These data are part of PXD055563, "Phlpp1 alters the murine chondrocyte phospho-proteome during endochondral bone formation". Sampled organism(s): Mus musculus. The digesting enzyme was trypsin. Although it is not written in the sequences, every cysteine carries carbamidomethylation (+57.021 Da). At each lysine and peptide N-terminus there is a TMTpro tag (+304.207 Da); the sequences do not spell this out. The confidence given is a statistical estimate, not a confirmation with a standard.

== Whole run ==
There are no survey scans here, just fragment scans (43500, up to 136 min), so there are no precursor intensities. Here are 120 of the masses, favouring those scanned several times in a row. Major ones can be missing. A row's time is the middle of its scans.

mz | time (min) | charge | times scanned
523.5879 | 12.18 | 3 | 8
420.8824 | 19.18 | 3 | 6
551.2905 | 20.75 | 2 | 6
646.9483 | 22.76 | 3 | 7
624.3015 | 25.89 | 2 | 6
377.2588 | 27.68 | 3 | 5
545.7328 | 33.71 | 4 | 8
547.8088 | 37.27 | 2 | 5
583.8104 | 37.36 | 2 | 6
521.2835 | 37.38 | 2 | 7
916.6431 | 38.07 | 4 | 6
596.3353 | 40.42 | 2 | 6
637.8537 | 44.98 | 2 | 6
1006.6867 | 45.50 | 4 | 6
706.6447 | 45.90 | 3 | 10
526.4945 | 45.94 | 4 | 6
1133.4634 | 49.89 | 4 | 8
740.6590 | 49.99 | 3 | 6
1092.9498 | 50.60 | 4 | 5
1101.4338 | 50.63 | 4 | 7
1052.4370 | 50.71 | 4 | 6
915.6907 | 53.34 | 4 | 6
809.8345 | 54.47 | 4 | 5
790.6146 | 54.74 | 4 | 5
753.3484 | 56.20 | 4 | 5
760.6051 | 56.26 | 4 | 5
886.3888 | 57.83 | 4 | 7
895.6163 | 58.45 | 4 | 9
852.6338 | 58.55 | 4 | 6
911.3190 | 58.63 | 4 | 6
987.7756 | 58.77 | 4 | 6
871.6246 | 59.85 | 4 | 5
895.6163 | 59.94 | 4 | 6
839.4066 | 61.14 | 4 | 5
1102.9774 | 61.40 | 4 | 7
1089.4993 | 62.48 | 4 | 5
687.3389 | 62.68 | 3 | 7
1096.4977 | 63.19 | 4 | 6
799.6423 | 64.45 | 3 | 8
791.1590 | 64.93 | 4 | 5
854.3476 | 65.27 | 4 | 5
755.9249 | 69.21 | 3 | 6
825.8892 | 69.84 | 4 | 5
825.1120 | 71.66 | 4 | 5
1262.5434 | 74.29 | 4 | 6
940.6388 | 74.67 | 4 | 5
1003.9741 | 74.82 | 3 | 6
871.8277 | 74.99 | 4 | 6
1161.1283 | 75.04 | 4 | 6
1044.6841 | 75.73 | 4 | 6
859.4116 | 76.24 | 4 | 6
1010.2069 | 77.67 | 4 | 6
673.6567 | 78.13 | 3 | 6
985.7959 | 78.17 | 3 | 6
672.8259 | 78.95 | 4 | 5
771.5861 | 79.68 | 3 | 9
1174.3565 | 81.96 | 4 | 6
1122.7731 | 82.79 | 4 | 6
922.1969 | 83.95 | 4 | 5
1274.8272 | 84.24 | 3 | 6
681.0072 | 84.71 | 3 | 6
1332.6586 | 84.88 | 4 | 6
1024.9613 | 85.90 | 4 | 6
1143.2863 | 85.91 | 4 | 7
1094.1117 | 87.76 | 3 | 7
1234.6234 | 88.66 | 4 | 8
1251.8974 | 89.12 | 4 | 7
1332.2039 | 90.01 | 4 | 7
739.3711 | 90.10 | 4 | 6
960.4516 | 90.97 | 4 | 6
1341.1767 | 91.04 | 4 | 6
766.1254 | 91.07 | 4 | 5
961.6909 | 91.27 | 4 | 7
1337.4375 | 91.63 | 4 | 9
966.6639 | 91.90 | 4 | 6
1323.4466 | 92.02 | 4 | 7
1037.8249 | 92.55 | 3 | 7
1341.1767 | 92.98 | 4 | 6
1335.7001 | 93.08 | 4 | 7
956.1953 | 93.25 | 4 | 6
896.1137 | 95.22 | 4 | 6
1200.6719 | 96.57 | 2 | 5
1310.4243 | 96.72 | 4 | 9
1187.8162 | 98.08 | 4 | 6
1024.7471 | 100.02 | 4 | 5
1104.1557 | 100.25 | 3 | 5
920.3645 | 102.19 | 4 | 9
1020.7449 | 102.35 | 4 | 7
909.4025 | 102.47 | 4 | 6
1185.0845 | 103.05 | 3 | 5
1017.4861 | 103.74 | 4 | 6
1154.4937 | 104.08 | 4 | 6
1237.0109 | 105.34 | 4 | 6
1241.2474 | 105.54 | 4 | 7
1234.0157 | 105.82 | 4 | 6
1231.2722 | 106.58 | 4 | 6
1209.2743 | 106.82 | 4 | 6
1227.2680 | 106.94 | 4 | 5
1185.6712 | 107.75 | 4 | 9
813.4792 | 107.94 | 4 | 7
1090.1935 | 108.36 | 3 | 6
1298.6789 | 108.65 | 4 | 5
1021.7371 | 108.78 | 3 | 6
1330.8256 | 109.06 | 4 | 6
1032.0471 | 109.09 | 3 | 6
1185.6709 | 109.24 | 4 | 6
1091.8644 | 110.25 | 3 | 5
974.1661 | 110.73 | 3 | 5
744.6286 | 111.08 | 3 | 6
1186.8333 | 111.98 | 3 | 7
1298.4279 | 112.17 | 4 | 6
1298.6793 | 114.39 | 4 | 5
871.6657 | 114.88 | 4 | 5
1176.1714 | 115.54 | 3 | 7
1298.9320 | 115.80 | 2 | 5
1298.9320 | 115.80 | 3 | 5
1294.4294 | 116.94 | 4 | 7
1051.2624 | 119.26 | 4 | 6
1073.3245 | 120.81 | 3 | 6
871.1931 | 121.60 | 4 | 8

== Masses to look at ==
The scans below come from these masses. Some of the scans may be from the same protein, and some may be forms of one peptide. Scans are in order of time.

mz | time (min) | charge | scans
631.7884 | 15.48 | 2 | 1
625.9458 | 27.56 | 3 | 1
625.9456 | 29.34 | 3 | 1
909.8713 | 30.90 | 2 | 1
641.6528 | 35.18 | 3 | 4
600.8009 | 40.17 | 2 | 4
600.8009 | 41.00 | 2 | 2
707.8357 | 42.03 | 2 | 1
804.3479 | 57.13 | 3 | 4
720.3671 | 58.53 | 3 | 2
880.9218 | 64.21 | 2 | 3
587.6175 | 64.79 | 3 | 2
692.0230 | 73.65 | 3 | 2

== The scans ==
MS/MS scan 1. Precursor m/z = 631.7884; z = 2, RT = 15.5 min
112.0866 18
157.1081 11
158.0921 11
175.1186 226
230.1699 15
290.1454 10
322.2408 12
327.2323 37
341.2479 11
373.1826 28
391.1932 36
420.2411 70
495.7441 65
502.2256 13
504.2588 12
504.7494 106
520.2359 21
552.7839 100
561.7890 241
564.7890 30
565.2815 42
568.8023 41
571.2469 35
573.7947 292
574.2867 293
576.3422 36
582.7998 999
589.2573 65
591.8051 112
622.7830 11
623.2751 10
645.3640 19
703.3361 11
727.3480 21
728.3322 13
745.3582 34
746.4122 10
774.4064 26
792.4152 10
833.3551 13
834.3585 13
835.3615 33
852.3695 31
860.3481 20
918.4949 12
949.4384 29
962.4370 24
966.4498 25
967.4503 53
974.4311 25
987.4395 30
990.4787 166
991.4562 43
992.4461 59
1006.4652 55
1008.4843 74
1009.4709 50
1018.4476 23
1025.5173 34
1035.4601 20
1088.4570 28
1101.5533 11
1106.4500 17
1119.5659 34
Annotation: 582.7998 -> prec-H3PO4(2+), 175.1186 -> y1, 990.4787 -> b6-H3PO4, 420.2411 -> b1, 589.2573 -> y5-H3PO4, 495.7441 -> b6-H3PO4(2+), 391.1932 -> y3, 576.3422 -> b2, 745.3582 -> y6-H3PO4, 373.1826 -> y3-H2O, 1088.4570 -> b6, 774.4064 -> b4-H3PO4, 520.2359 -> y4, 645.3640 -> b3-H3PO4, 112.0866 -> immonium R-NH3, 502.2256 -> y4-H2O, 158.0921 -> y1-NH3, 157.1081 -> y1-H2O, 622.7830 -> prec-H2O(2+), 623.2751 -> prec-NH3(2+), 290.1454 -> y2
First choice: DRS(ph)ETDR - 0.95

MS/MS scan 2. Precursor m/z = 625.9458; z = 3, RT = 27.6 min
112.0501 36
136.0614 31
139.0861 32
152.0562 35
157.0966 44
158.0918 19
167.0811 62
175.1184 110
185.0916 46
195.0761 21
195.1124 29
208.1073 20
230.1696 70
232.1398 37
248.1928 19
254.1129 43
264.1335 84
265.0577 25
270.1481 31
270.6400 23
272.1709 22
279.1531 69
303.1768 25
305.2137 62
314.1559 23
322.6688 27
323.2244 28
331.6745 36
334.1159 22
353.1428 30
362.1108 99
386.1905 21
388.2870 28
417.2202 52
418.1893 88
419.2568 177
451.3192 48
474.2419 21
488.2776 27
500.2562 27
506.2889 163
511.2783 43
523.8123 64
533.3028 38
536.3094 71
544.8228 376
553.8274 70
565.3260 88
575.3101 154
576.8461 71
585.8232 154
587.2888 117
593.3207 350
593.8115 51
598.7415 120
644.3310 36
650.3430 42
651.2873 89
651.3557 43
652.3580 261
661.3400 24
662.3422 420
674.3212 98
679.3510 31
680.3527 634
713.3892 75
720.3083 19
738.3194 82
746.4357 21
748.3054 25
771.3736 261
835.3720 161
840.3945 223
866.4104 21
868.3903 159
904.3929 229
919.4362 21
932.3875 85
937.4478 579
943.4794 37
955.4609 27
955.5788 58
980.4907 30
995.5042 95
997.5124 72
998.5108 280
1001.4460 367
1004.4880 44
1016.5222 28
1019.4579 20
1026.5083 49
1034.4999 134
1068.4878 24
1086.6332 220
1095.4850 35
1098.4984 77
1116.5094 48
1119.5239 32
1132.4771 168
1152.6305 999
Annotation: 680.3527 -> b4, 662.3422 -> b4-H2O, 1001.4460 -> y9-H3PO4, 593.3207 -> b3, 652.3580 -> a4, 771.3736 -> y7-CH4SO, 904.3929 -> y8-H3PO4, 419.2568 -> b1, 1132.4771 -> y10-CH4SO, 506.2889 -> b2, 835.3720 -> y7, 575.3101 -> b3-H2O, 598.7415 -> y10(2+), 587.2888 -> y5-CH4SO, 175.1184 -> y1, 362.1108 -> int. PPS(ph), 674.3212 -> y6-CH4SO, 651.2873 -> y5, 418.1893 -> y7(2+), 565.3260 -> a3, 738.3194 -> y6, 1098.4984 -> y10-H3PO4, 305.2137 -> whole tag, 417.2202 -> y3, 943.4794 -> b7-H3PO4, 500.2562 -> y4-CH4SO, 488.2776 -> b2-H2O, 303.1768 -> y2, 386.1905 -> y7-CH4SO(2+), 720.3083 -> y6-H2O, 158.0918 -> y1-NH3
First choice: NSSSPPS(ph)PSSM(ox)NQR - 0.98

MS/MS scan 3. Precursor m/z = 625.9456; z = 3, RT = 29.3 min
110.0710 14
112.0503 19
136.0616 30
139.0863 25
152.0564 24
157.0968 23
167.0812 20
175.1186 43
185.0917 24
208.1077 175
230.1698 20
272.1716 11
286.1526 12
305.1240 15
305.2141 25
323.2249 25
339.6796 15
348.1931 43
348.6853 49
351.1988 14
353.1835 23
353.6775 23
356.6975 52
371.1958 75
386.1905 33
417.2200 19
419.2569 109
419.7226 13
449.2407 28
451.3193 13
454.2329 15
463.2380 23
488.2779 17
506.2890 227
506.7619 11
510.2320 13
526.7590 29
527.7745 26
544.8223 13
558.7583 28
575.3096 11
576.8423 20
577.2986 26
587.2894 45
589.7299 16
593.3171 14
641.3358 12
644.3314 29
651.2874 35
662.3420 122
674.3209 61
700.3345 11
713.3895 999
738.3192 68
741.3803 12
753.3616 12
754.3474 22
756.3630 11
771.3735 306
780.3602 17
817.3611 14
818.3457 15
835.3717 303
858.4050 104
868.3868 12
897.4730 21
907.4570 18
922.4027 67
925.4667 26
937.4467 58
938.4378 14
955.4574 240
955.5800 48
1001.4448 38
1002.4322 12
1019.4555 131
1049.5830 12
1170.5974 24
Same precursor as scan 2, but 2 min later. A modification may sit on another residue here, which would move the fragments between the two sites. Shared peaks include that scan's b1, b2, b3, y1, y3, y5, y6 and y7.
Annotation: 771.3735 -> y7-CH4SO, 835.3717 -> y7, 955.4574 -> y9-CH4SO, 506.2890 -> b2, 1019.4555 -> y9, 662.3420 -> b4-H3PO4, 419.2569 -> b1, 858.4050 -> y8-CH4SO, 738.3192 -> y6, 922.4027 -> y8, 674.3209 -> y6-CH4SO, 587.2894 -> y5-CH4SO, 175.1186 -> y1, 1001.4448 -> y9-H2O, 651.2874 -> y5, 526.7590 -> y10-CH4SO(2+), 558.7583 -> y10(2+), 305.2141 -> whole tag, 417.2200 -> y3, 488.2779 -> b2-H2O, 818.3457 -> y7-NH3, 817.3611 -> y7-H2O, 593.3171 -> b3, 510.2320 -> y9(2+), 1002.4322 -> y9-NH3, 286.1526 -> y2-NH3, 575.3096 -> b3-H2O
First choice: NSSS(ph)PPSPSSM(ox)NQR - 0.95

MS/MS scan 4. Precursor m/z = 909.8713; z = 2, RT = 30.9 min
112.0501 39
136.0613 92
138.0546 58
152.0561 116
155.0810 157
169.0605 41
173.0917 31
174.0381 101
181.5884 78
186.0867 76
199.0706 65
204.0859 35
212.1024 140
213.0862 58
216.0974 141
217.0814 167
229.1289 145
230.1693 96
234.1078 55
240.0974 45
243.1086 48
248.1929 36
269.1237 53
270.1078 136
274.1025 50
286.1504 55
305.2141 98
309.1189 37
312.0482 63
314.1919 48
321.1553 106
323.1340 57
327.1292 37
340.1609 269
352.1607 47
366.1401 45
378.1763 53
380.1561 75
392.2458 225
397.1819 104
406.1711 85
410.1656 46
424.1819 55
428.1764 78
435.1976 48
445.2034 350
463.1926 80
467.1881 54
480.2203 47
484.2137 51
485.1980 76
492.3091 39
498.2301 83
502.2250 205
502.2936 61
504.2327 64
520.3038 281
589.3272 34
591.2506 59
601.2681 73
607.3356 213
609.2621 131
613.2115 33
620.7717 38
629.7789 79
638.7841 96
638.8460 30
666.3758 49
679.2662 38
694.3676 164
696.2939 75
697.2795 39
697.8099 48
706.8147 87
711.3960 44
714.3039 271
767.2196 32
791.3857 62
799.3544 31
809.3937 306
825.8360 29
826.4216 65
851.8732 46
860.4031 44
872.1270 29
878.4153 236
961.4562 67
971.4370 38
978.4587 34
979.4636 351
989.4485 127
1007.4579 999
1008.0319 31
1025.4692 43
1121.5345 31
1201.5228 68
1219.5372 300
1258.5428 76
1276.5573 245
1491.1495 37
Annotation: 1007.4579 -> b7-H3PO4, 445.2034 -> y5, 809.3937 -> b5, 1219.5372 -> b9-H3PO4, 520.3038 -> b2, 714.3039 -> y8, 340.1609 -> int. PGGQ, 1276.5573 -> b10-H3PO4, 878.4153 -> b6-H3PO4, 392.2458 -> b1, 607.3356 -> b3, 502.2250 -> y6, 217.0814 -> y2-NH3, 694.3676 -> b4, 155.0810 -> int. GP, 216.0974 -> y2-H2O, 212.1024 -> int. GPG, 270.1078 -> int. PDG, 305.2141 -> whole tag, 428.1764 -> y5-NH3, 485.1980 -> y6-NH3, 186.0867 -> int. GQ, 696.2939 -> y8-H2O, 791.3857 -> b5-H2O, 502.2936 -> b2-H2O, 213.0862 -> int. PD, 424.1819 -> int. PDGPG, 234.1078 -> y2, 269.1237 -> int. GPGG, 484.2137 -> y6-H2O, 274.1025 -> y3-NH3, 666.3758 -> a4, 243.1086 -> int. GGQ, 697.2795 -> y8-NH3, 492.3091 -> a2, 327.1292 -> int. DGPG, 589.3272 -> b3-H2O
First choice: SQSSDS(ph)EPDGPGGQS - 0.99

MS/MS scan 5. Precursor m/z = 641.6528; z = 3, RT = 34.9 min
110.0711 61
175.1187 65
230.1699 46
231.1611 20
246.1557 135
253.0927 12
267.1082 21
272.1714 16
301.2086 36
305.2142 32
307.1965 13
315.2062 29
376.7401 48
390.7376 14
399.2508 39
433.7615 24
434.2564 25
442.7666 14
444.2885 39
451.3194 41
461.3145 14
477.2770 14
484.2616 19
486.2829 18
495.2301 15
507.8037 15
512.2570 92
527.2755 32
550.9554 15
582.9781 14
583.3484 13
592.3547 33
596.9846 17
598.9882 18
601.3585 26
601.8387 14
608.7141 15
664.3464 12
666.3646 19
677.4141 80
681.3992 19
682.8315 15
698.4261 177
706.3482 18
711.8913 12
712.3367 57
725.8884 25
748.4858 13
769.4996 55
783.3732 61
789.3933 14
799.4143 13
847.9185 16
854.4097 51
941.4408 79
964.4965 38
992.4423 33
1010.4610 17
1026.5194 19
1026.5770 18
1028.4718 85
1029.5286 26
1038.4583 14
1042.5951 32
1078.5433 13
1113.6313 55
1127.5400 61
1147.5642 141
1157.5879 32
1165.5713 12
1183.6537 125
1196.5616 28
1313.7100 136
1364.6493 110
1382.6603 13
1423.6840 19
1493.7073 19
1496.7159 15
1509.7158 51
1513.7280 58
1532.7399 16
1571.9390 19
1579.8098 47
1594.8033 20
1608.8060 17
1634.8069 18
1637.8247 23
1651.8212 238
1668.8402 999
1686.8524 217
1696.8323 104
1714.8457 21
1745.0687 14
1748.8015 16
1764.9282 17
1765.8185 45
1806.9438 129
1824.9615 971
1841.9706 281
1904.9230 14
Annotation: 698.4261 -> b4-H3PO4, 1313.7100 -> b11-H3PO4, 246.1557 -> y2, 1364.6493 -> y14-H3PO4, 512.2570 -> y4, 1028.4718 -> y10, 941.4408 -> y9, 175.1187 -> y1, 110.0711 -> immonium H, 1127.5400 -> y11, 783.3732 -> y7, 712.3367 -> y6, 1113.6313 -> b9-H3PO4, 854.4097 -> y8, 1579.8098 -> b13-H3PO4, 399.2508 -> b5-H3PO4(2+), 964.4965 -> b6-H2O, 305.2142 -> whole tag, 1042.5951 -> b8-H3PO4, 315.2062 -> b3(2+), 1196.5616 -> y12-H3PO4, 725.8884 -> b12-H3PO4(2+), 231.1611 -> b1(2+), 486.2829 -> b7-H3PO4(2+), 706.3482 -> b11(2+), 1010.4610 -> y10-H2O, 682.8315 -> y14-H3PO4(2+), 495.2301 -> y4-NH3, 461.3145 -> b1, 442.7666 -> b6-H3PO4(2+)
First choice: RPAS(ph)VSSAAAEHEAR - 0.99

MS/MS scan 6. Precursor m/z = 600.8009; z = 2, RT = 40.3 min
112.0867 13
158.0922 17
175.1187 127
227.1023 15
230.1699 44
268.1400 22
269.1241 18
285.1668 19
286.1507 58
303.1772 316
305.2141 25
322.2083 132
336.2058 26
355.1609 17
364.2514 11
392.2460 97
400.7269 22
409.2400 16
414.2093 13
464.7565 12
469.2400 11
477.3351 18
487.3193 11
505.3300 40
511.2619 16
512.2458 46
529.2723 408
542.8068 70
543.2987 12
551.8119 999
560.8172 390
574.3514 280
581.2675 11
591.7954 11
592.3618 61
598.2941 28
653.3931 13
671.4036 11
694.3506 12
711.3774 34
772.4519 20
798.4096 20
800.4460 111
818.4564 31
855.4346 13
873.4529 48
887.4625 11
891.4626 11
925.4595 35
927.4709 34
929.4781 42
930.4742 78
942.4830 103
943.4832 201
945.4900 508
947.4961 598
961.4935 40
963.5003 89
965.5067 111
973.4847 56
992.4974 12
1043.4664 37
Annotation: 551.8119 -> prec-H3PO4(2+), 529.2723 -> y4, 303.1772 -> y2, 574.3514 -> b3-H3PO4, 175.1187 -> y1, 800.4460 -> b5-H3PO4, 392.2460 -> b1, 286.1507 -> y2-NH3, 512.2458 -> y4-NH3, 505.3300 -> b2, 711.3774 -> y6-H3PO4, 598.2941 -> y5-H3PO4, 305.2141 -> whole tag, 285.1668 -> y2-H2O, 477.3351 -> a2, 158.0922 -> y1-NH3, 355.1609 -> int. PEQ, 511.2619 -> y4-H2O, 227.1023 -> int. PE, 414.2093 -> y3-H2O, 112.0867 -> immonium R-NH3, 487.3193 -> b2-H2O, 591.7954 -> prec-H2O(2+), 671.4036 -> b4-H3PO4, 364.2514 -> a1
First choice: SIS(ph)PEQR - 0.99

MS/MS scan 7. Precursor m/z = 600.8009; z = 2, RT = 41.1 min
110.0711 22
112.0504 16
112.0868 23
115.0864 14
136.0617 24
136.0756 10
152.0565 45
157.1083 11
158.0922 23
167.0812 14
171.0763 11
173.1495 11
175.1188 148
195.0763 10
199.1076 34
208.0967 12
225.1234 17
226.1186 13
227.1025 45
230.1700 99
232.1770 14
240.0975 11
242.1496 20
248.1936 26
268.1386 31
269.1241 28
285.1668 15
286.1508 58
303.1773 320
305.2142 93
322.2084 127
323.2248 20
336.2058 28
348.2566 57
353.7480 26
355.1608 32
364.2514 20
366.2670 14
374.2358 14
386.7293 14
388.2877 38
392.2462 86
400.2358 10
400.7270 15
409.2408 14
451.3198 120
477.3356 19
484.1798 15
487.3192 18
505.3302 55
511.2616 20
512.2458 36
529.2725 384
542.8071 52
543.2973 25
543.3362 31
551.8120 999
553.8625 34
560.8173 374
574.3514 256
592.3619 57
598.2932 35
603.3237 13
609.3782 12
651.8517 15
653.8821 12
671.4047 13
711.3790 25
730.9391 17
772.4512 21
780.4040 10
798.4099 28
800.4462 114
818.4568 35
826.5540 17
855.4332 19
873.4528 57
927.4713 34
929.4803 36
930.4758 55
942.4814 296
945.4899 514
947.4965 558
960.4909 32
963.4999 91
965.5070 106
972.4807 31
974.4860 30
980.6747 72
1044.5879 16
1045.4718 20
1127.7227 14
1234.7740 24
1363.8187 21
The same precursor as scan 6. Shared peaks include scan 6's b1, b2, y1, y2 and y4.
Annotation: 551.8120 -> prec-H3PO4(2+), 529.2725 -> y4, 303.1773 -> y2, 574.3514 -> b3-H3PO4, 175.1188 -> y1, 800.4462 -> b5-H3PO4, 305.2142 -> whole tag, 392.2462 -> b1, 286.1508 -> y2-NH3, 505.3302 -> b2, 512.2458 -> y4-NH3, 598.2932 -> y5-H3PO4, 355.1608 -> int. PEQ, 711.3790 -> y6-H3PO4, 112.0868 -> immonium R-NH3, 158.0922 -> y1-NH3, 511.2616 -> y4-H2O, 364.2514 -> a1, 477.3356 -> a2, 487.3192 -> b2-H2O, 285.1668 -> y2-H2O, 671.4047 -> b4-H3PO4, 157.1083 -> y1-H2O
First choice: SIS(ph)PEQR - 0.99

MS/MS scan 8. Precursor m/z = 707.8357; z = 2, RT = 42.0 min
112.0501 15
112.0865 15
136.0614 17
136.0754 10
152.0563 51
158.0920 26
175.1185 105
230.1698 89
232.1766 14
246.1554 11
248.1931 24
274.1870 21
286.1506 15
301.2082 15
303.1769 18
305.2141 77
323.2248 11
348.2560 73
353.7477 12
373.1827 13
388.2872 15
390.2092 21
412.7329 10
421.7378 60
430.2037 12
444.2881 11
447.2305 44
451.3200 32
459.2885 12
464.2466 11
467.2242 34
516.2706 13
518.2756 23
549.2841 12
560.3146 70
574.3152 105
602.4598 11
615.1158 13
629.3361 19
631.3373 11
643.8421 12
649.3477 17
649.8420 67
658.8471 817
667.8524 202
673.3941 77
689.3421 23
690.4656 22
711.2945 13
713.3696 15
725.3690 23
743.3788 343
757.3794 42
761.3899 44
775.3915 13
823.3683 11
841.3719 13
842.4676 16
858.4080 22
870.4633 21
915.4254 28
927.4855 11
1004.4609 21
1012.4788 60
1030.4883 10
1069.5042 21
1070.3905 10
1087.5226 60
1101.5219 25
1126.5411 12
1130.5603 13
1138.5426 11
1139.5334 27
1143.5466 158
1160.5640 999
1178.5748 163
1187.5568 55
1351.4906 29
Annotation: 658.8471 -> prec-H3PO4(2+), 743.3788 -> y9-H3PO4, 175.1185 -> y1, 574.3152 -> b3, 305.2141 -> whole tag, 560.3146 -> y6, 447.2305 -> y5, 757.3794 -> b6-H3PO4, 915.4254 -> y11-H3PO4, 158.0920 -> y1-NH3, 858.4080 -> y10-H3PO4, 870.4633 -> b7-H3PO4, 390.2092 -> y4, 629.3361 -> y7-H3PO4, 303.1769 -> y3, 286.1506 -> y3-NH3, 112.0865 -> immonium R-NH3, 373.1827 -> y4-NH3, 430.2037 -> y5-NH3, 459.2885 -> b2, 246.1554 -> y2, 631.3373 -> b4, 927.4855 -> b8-H3PO4
First choice: PGDGGS(ph)LGSGAR - 0.99

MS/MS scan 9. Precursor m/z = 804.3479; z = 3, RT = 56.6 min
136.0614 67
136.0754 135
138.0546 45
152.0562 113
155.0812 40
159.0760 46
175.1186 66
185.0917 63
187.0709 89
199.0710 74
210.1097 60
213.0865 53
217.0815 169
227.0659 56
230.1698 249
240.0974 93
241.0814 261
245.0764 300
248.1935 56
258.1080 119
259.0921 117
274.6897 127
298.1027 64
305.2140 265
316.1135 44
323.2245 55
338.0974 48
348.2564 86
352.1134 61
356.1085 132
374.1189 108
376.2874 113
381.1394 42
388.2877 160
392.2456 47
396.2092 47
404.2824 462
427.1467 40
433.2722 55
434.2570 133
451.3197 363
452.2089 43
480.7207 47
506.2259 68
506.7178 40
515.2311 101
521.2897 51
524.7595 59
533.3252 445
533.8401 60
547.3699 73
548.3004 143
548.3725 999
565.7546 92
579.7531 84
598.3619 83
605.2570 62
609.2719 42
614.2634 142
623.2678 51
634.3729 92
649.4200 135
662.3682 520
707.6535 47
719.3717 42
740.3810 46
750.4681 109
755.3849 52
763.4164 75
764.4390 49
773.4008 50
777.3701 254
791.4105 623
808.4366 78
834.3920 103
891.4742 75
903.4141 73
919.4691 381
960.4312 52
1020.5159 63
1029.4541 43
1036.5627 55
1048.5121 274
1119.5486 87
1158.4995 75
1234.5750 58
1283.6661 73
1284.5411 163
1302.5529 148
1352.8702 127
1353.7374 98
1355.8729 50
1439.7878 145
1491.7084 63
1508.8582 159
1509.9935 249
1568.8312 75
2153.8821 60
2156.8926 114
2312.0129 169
Annotation: 548.3725 -> y2, 451.3197 -> y1, 305.2140 -> whole tag, 777.3701 -> b5, 548.3004 -> b3, 649.4200 -> y3, 136.0754 -> immonium Y, 274.6897 -> y2(2+), 750.4681 -> y4, 834.3920 -> b6, 1119.5486 -> y7-H2O, 903.4141 -> b7-H3PO4, 433.2722 -> b2, 960.4312 -> b8-H3PO4
First choice: GADNDGS(ph)GSES(ph)GYTTPK - 0.50; GADNDGS(ph)GS(ph)ESGYTTPK - 0.25; GADNDGS(ph)GSESGY(ph)TTPK - 0.20
Same sequence; the site is what is uncertain.

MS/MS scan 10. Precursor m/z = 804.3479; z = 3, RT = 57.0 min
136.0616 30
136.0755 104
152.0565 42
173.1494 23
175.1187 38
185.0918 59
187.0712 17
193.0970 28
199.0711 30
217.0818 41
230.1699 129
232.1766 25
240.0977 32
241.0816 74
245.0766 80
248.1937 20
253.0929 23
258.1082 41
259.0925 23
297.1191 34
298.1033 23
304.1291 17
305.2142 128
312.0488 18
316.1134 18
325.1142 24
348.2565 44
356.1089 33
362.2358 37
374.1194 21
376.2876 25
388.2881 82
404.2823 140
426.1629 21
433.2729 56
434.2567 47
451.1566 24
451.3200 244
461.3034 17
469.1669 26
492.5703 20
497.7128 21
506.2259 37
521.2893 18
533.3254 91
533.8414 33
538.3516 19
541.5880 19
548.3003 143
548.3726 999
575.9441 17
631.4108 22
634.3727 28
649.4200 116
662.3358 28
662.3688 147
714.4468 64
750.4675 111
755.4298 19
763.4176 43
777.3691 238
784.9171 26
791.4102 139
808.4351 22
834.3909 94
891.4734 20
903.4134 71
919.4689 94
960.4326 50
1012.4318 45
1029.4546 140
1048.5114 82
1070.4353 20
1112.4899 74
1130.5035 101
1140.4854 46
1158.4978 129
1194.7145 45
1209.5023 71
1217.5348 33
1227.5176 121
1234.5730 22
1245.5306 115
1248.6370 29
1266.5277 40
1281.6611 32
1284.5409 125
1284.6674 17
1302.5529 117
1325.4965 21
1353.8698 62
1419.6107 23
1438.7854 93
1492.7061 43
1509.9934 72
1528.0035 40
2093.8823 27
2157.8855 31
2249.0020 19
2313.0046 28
Annotation: 548.3726 -> y2, 451.3200 -> y1, 777.3691 -> b5, 548.3003 -> b3, 305.2142 -> whole tag, 649.4200 -> y3, 750.4675 -> y4, 136.0755 -> immonium Y, 834.3909 -> b6, 903.4134 -> b7-H3PO4, 433.2729 -> b2, 960.4326 -> b8-H3PO4, 362.2358 -> b1, 662.3358 -> b4, 631.4108 -> y3-H2O
First choice: GADNDGS(ph)GSES(ph)GYTTPK - 0.35; GADNDGS(ph)GS(ph)ESGYTTPK - 0.25; GADNDGS(ph)GSESGY(ph)TTPK - 0.15; GADNDGSGS(ph)ES(ph)GYTTPK - 0.10
Same sequence; the site is what is uncertain.

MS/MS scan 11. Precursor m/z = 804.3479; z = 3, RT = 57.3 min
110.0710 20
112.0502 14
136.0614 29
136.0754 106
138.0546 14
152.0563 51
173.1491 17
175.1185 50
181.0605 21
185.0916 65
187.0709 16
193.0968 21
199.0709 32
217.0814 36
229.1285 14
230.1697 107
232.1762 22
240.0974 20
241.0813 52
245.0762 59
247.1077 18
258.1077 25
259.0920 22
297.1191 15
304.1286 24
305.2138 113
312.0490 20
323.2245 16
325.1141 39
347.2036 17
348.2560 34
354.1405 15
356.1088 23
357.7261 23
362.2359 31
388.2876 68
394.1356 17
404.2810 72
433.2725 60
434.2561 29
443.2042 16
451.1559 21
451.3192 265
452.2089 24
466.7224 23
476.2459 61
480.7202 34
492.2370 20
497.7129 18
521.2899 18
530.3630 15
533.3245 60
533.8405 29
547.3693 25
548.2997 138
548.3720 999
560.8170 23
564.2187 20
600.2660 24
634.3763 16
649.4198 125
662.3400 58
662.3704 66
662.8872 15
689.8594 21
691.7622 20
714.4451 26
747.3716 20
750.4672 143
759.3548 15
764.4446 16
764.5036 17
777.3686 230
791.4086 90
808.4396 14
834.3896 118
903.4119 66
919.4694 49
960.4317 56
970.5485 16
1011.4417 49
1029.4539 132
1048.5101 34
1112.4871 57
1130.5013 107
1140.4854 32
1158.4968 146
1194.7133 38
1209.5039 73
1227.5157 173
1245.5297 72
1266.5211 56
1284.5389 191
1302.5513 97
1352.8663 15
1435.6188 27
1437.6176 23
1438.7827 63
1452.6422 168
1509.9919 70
Annotation: 548.3720 -> y2, 451.3192 -> y1, 777.3686 -> b5, 750.4672 -> y4, 548.2997 -> b3, 649.4198 -> y3, 834.3896 -> b6, 305.2138 -> whole tag, 136.0754 -> immonium Y, 903.4119 -> b7-H3PO4, 433.2725 -> b2, 662.3400 -> b4, 960.4317 -> b8-H3PO4, 362.2359 -> b1, 970.5485 -> y6, 759.3548 -> b5-H2O, 530.3630 -> y2-H2O
First choice: GADNDGS(ph)GS(ph)ESGYTTPK - 0.80; GADNDGS(ph)GSES(ph)GYTTPK - 0.20
Same sequence; the site is what is uncertain.

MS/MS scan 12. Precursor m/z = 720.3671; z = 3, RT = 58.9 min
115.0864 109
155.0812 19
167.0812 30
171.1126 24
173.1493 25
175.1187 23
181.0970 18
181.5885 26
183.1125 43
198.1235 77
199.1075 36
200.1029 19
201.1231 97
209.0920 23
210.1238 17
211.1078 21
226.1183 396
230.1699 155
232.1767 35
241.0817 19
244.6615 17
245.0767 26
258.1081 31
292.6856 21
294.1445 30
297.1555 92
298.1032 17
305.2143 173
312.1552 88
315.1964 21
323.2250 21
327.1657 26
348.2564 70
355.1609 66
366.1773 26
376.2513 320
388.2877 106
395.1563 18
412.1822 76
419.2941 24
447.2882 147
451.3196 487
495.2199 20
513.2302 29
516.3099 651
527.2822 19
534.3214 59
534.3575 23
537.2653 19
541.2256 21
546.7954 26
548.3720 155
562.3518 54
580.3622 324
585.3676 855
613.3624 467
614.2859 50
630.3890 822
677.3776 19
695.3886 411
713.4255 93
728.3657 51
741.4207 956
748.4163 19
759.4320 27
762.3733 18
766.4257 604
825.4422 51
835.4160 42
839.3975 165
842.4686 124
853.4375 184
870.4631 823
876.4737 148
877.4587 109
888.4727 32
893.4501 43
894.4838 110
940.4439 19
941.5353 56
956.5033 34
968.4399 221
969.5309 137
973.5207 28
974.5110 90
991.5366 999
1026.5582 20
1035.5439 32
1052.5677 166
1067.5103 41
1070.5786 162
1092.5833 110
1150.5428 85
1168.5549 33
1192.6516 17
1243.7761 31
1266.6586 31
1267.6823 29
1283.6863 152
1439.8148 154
Annotation: 991.5366 -> y6, 741.4207 -> b5-H3PO4, 870.4631 -> b6-H3PO4, 516.3099 -> b3-H3PO4, 766.4257 -> y4, 451.3196 -> y1, 613.3624 -> b4-H3PO4, 695.3886 -> y3, 226.1183 -> int. PQ, 580.3622 -> y2, 376.2513 -> b1, 968.4399 -> b6, 305.2143 -> whole tag, 839.3975 -> b5, 1070.5786 -> b8-H3PO4, 876.4737 -> y5-H2O, 447.2882 -> b2, 969.5309 -> b7-H3PO4, 1092.5833 -> y7, 894.4838 -> y5, 877.4587 -> y5-NH3, 201.1231 -> int. VT, 297.1555 -> int. PQA, 974.5110 -> y6-NH3, 1150.5428 -> b8-H2O, 198.1235 -> int. PQ-CO, 412.1822 -> int. PQAD, 348.2564 -> a1, 355.1609 -> int. PQE, 562.3518 -> y2-H2O, 614.2859 -> b3, 183.1125 -> int. VT-H2O, 1067.5103 -> b7, 199.1075 -> int. TP, 1168.5549 -> b8, 258.1081 -> int. QE, 973.5207 -> y6-H2O, 546.7954 -> y7(2+), 327.1657 -> int. TPQ, 245.0767 -> int. DE, 419.2941 -> a2, 171.1126 -> int. TP-CO, 541.2256 -> int. PQADE, 200.1029 -> int. QA, 748.4163 -> y4-H2O, 940.4439 -> a6, 677.3776 -> y3-H2O, 181.0970 -> int. TP-H2O
First choice: AAS(ph)PQEVTPQADEK - 0.99

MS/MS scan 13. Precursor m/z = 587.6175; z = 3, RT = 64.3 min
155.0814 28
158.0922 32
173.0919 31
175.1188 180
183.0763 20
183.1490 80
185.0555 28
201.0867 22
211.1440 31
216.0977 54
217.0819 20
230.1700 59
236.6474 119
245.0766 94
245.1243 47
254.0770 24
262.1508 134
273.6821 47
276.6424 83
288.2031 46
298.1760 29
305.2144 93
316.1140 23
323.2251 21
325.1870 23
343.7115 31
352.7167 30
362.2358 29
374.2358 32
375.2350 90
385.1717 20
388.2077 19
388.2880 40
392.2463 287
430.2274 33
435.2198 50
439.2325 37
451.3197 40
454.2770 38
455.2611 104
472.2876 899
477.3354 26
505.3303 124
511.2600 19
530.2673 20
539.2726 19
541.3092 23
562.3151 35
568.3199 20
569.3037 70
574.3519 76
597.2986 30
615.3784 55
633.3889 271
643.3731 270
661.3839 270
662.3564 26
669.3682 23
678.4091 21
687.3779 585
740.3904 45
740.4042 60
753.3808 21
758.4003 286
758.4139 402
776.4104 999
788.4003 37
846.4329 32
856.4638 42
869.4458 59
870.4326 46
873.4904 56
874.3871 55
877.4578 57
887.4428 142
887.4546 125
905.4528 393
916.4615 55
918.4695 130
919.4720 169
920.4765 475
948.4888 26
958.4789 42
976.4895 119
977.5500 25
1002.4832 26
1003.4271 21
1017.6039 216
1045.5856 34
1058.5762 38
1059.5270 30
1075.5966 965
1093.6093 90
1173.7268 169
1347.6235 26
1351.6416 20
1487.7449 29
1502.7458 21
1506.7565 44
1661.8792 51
Annotation: 776.4104 -> b5-H3PO4, 472.2876 -> y4, 687.3779 -> y6, 758.4139 -> y7, 905.4528 -> b6-H3PO4, 392.2463 -> b1, 661.3839 -> b4-H3PO4, 175.1188 -> y1, 262.1508 -> y2, 887.4546 -> y8, 505.3303 -> b2, 236.6474 -> y4(2+), 976.4895 -> b7-H3PO4, 455.2611 -> y4-NH3, 245.0766 -> int. DE, 305.2144 -> whole tag, 375.2350 -> y3, 183.1490 -> int. PI-CO, 574.3519 -> b3-H3PO4, 569.3037 -> y5-NH3, 740.4042 -> y7-H2O, 869.4458 -> y8-H2O, 874.3871 -> b5, 216.0977 -> int. TN, 245.1243 -> y2-NH3, 870.4326 -> y8-NH3, 454.2770 -> y4-H2O, 158.0922 -> y1-NH3, 173.0919 -> int. AT, 211.1440 -> int. PI, 298.1760 -> int. PIS, 155.0814 -> int. AT-H2O, 477.3354 -> a2, 1002.4832 -> y9, 316.1140 -> int. DEA, 325.1870 -> int. NPI, 669.3682 -> y6-H2O, 201.0867 -> int. EA, 1003.4271 -> b6, 217.0819 -> int. DE-CO, 568.3199 -> y5-H2O, 183.0763 -> int. EA-H2O
First choice: SLS(ph)SDEATNPISR - 0.75; SLSS(ph)DEATNPISR - 0.20
Same sequence; the site is what is uncertain.

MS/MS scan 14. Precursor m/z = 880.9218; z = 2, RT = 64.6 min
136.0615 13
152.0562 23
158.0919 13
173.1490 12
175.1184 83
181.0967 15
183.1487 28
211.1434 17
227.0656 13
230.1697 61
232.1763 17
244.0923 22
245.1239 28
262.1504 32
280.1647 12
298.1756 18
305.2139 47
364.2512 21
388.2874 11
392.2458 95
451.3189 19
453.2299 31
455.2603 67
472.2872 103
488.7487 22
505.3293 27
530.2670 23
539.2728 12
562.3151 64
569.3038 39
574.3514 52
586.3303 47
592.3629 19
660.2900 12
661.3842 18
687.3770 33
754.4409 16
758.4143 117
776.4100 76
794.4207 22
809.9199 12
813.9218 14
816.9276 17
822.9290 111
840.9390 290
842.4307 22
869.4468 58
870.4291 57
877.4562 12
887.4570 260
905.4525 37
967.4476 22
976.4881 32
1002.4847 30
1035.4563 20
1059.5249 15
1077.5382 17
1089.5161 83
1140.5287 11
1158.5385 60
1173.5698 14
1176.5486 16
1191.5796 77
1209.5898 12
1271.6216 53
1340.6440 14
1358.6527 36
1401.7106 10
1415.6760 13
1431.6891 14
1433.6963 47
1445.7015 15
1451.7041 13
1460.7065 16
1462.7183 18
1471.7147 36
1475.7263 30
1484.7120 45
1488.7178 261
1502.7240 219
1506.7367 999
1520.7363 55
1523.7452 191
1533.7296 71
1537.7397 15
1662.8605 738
Annotation: 887.4570 -> y8, 758.4143 -> y7, 472.2872 -> y4, 392.2458 -> b1, 175.1184 -> y1, 1089.5161 -> y10, 1191.5796 -> b9-H3PO4, 776.4100 -> b5-H3PO4, 455.2603 -> y4-NH3, 1158.5385 -> y11-H3PO4, 869.4468 -> y8-H2O, 870.4291 -> y8-NH3, 1271.6216 -> y12-H3PO4, 574.3514 -> b3-H3PO4, 305.2139 -> whole tag, 586.3303 -> y5, 569.3038 -> y5-NH3, 905.4525 -> b6-H3PO4, 687.3770 -> y6, 262.1504 -> y2, 976.4881 -> b7-H3PO4, 1002.4847 -> y9, 245.1239 -> y2-NH3, 505.3293 -> b2, 364.2512 -> a1, 661.3842 -> b4-H3PO4, 298.1756 -> int. PIS, 1077.5382 -> b8-H3PO4, 158.0919 -> y1-NH3, 280.1647 -> int. PIS-H2O, 1401.7106 -> b11-H3PO4
First choice: SLS(ph)SDEATNPISR - 0.90; SLSS(ph)DEATNPISR - 0.10
Same sequence; the site is what is uncertain.

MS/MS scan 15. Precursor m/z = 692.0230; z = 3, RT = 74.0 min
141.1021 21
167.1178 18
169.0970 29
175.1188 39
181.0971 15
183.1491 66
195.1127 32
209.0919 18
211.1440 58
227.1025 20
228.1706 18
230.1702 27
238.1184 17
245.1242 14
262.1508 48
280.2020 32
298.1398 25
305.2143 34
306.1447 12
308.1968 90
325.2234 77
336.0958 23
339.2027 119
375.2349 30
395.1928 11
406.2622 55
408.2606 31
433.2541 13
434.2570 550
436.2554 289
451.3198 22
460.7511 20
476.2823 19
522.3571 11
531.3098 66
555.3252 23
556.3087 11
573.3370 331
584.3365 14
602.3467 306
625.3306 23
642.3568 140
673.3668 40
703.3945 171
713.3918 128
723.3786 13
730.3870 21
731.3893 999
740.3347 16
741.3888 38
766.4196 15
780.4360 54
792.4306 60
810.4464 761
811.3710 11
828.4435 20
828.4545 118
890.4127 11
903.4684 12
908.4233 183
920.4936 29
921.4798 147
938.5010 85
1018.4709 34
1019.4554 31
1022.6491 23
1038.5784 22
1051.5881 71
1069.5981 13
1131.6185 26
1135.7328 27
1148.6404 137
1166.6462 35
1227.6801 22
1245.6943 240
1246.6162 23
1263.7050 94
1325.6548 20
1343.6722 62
Annotation: 731.3893 -> b4, 434.2570 -> b1, 573.3370 -> y5, 602.3467 -> b3, 436.2554 -> int. PPLQ, 908.4233 -> y8, 703.3945 -> a4, 642.3568 -> y6-H3PO4, 339.2027 -> int. PLQ, 308.1968 -> int. PPL, 938.5010 -> y9-H3PO4, 1051.5881 -> y10-H3PO4, 531.3098 -> b2, 183.1491 -> int. PL-CO, 1343.6722 -> y12, 211.1440 -> int. PL, 406.2622 -> a1, 262.1508 -> y2, 175.1188 -> y1, 1166.6462 -> b8, 305.2143 -> whole tag, 1018.4709 -> y9-H2O, 195.1127 -> int. PP, 1019.4554 -> y9-NH3, 375.2349 -> y3, 169.0970 -> int. PA, 298.1398 -> int. PAE, 336.0958 -> int. PAS(ph), 555.3252 -> y5-H2O, 1246.6162 -> y11, 1038.5784 -> b7, 141.1021 -> int. PA-CO, 1325.6548 -> y12-H2O, 828.4435 -> b5, 227.1025 -> int. EP, 476.2823 -> y4, 167.1178 -> int. PP-CO, 209.0919 -> int. EP-H2O, 740.3347 -> y6, 245.1242 -> y2-NH3, 584.3365 -> b3-H2O, 890.4127 -> y8-H2O, 811.3710 -> y7, 556.3087 -> y5-NH3, 395.1928 -> int. PAEP
First choice: EPAEPPLQPAS(ph)PTLSR - 0.99

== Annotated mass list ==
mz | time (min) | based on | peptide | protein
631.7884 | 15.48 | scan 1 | DRS(ph)ETDR | Ddx17
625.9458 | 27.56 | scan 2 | NSSSPPS(ph)PSSM(ox)NQR | Irf2bp2
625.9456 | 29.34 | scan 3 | NSSS(ph)PPSPSSM(ox)NQR | Irf2bp2
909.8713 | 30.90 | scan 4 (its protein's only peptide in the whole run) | SQSSDS(ph)EPDGPGGQS | Cybc1 (rests on one peptide)
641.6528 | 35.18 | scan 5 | RPAS(ph)VSSAAAEHEAR | Irf2bp2
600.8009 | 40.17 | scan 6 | SIS(ph)PEQR | Wnk4
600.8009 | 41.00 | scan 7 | SIS(ph)PEQR | Wnk4
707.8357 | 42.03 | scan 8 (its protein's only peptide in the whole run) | PGDGGS(ph)LGSGAR | Cdv3 (rests on one peptide)
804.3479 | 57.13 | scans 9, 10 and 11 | GADNDGS(ph)GS(ph)ESGYTTPK (site uncertain) | Nufip2
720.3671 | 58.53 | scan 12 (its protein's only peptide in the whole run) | AAS(ph)PQEVTPQADEK | Nsd1 (rests on one peptide)
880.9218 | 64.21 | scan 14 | SLS(ph)SDEATNPISR (site uncertain) | Nufip2
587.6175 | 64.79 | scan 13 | SLS(ph)SDEATNPISR (site uncertain) | Nufip2
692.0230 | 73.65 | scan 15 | EPAEPPLQPAS(ph)PTLSR | Wnk4

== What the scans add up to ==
- Scans 2, 3 and 5: 2 peptides of Interferon regulatory factor 2-binding protein 2 (Irf2bp2, E9Q1P8). These scans cover residues 223-237 and 437-450 of its 570 residues.
- Scans 6, 7 and 15: 2 peptides of Serine/threonine-protein kinase WNK4 (Wnk4, Q80UE6). These scans cover residues 781-787 and 1004-1019 of its 1222 residues.
- Scans 9, 10, 11, 13 and 14: 2 peptides of FMR1-interacting protein NUFIP2 (Nufip2, Q5F2E7). These scans cover residues 111-123 and 207-223 of its 692 residues.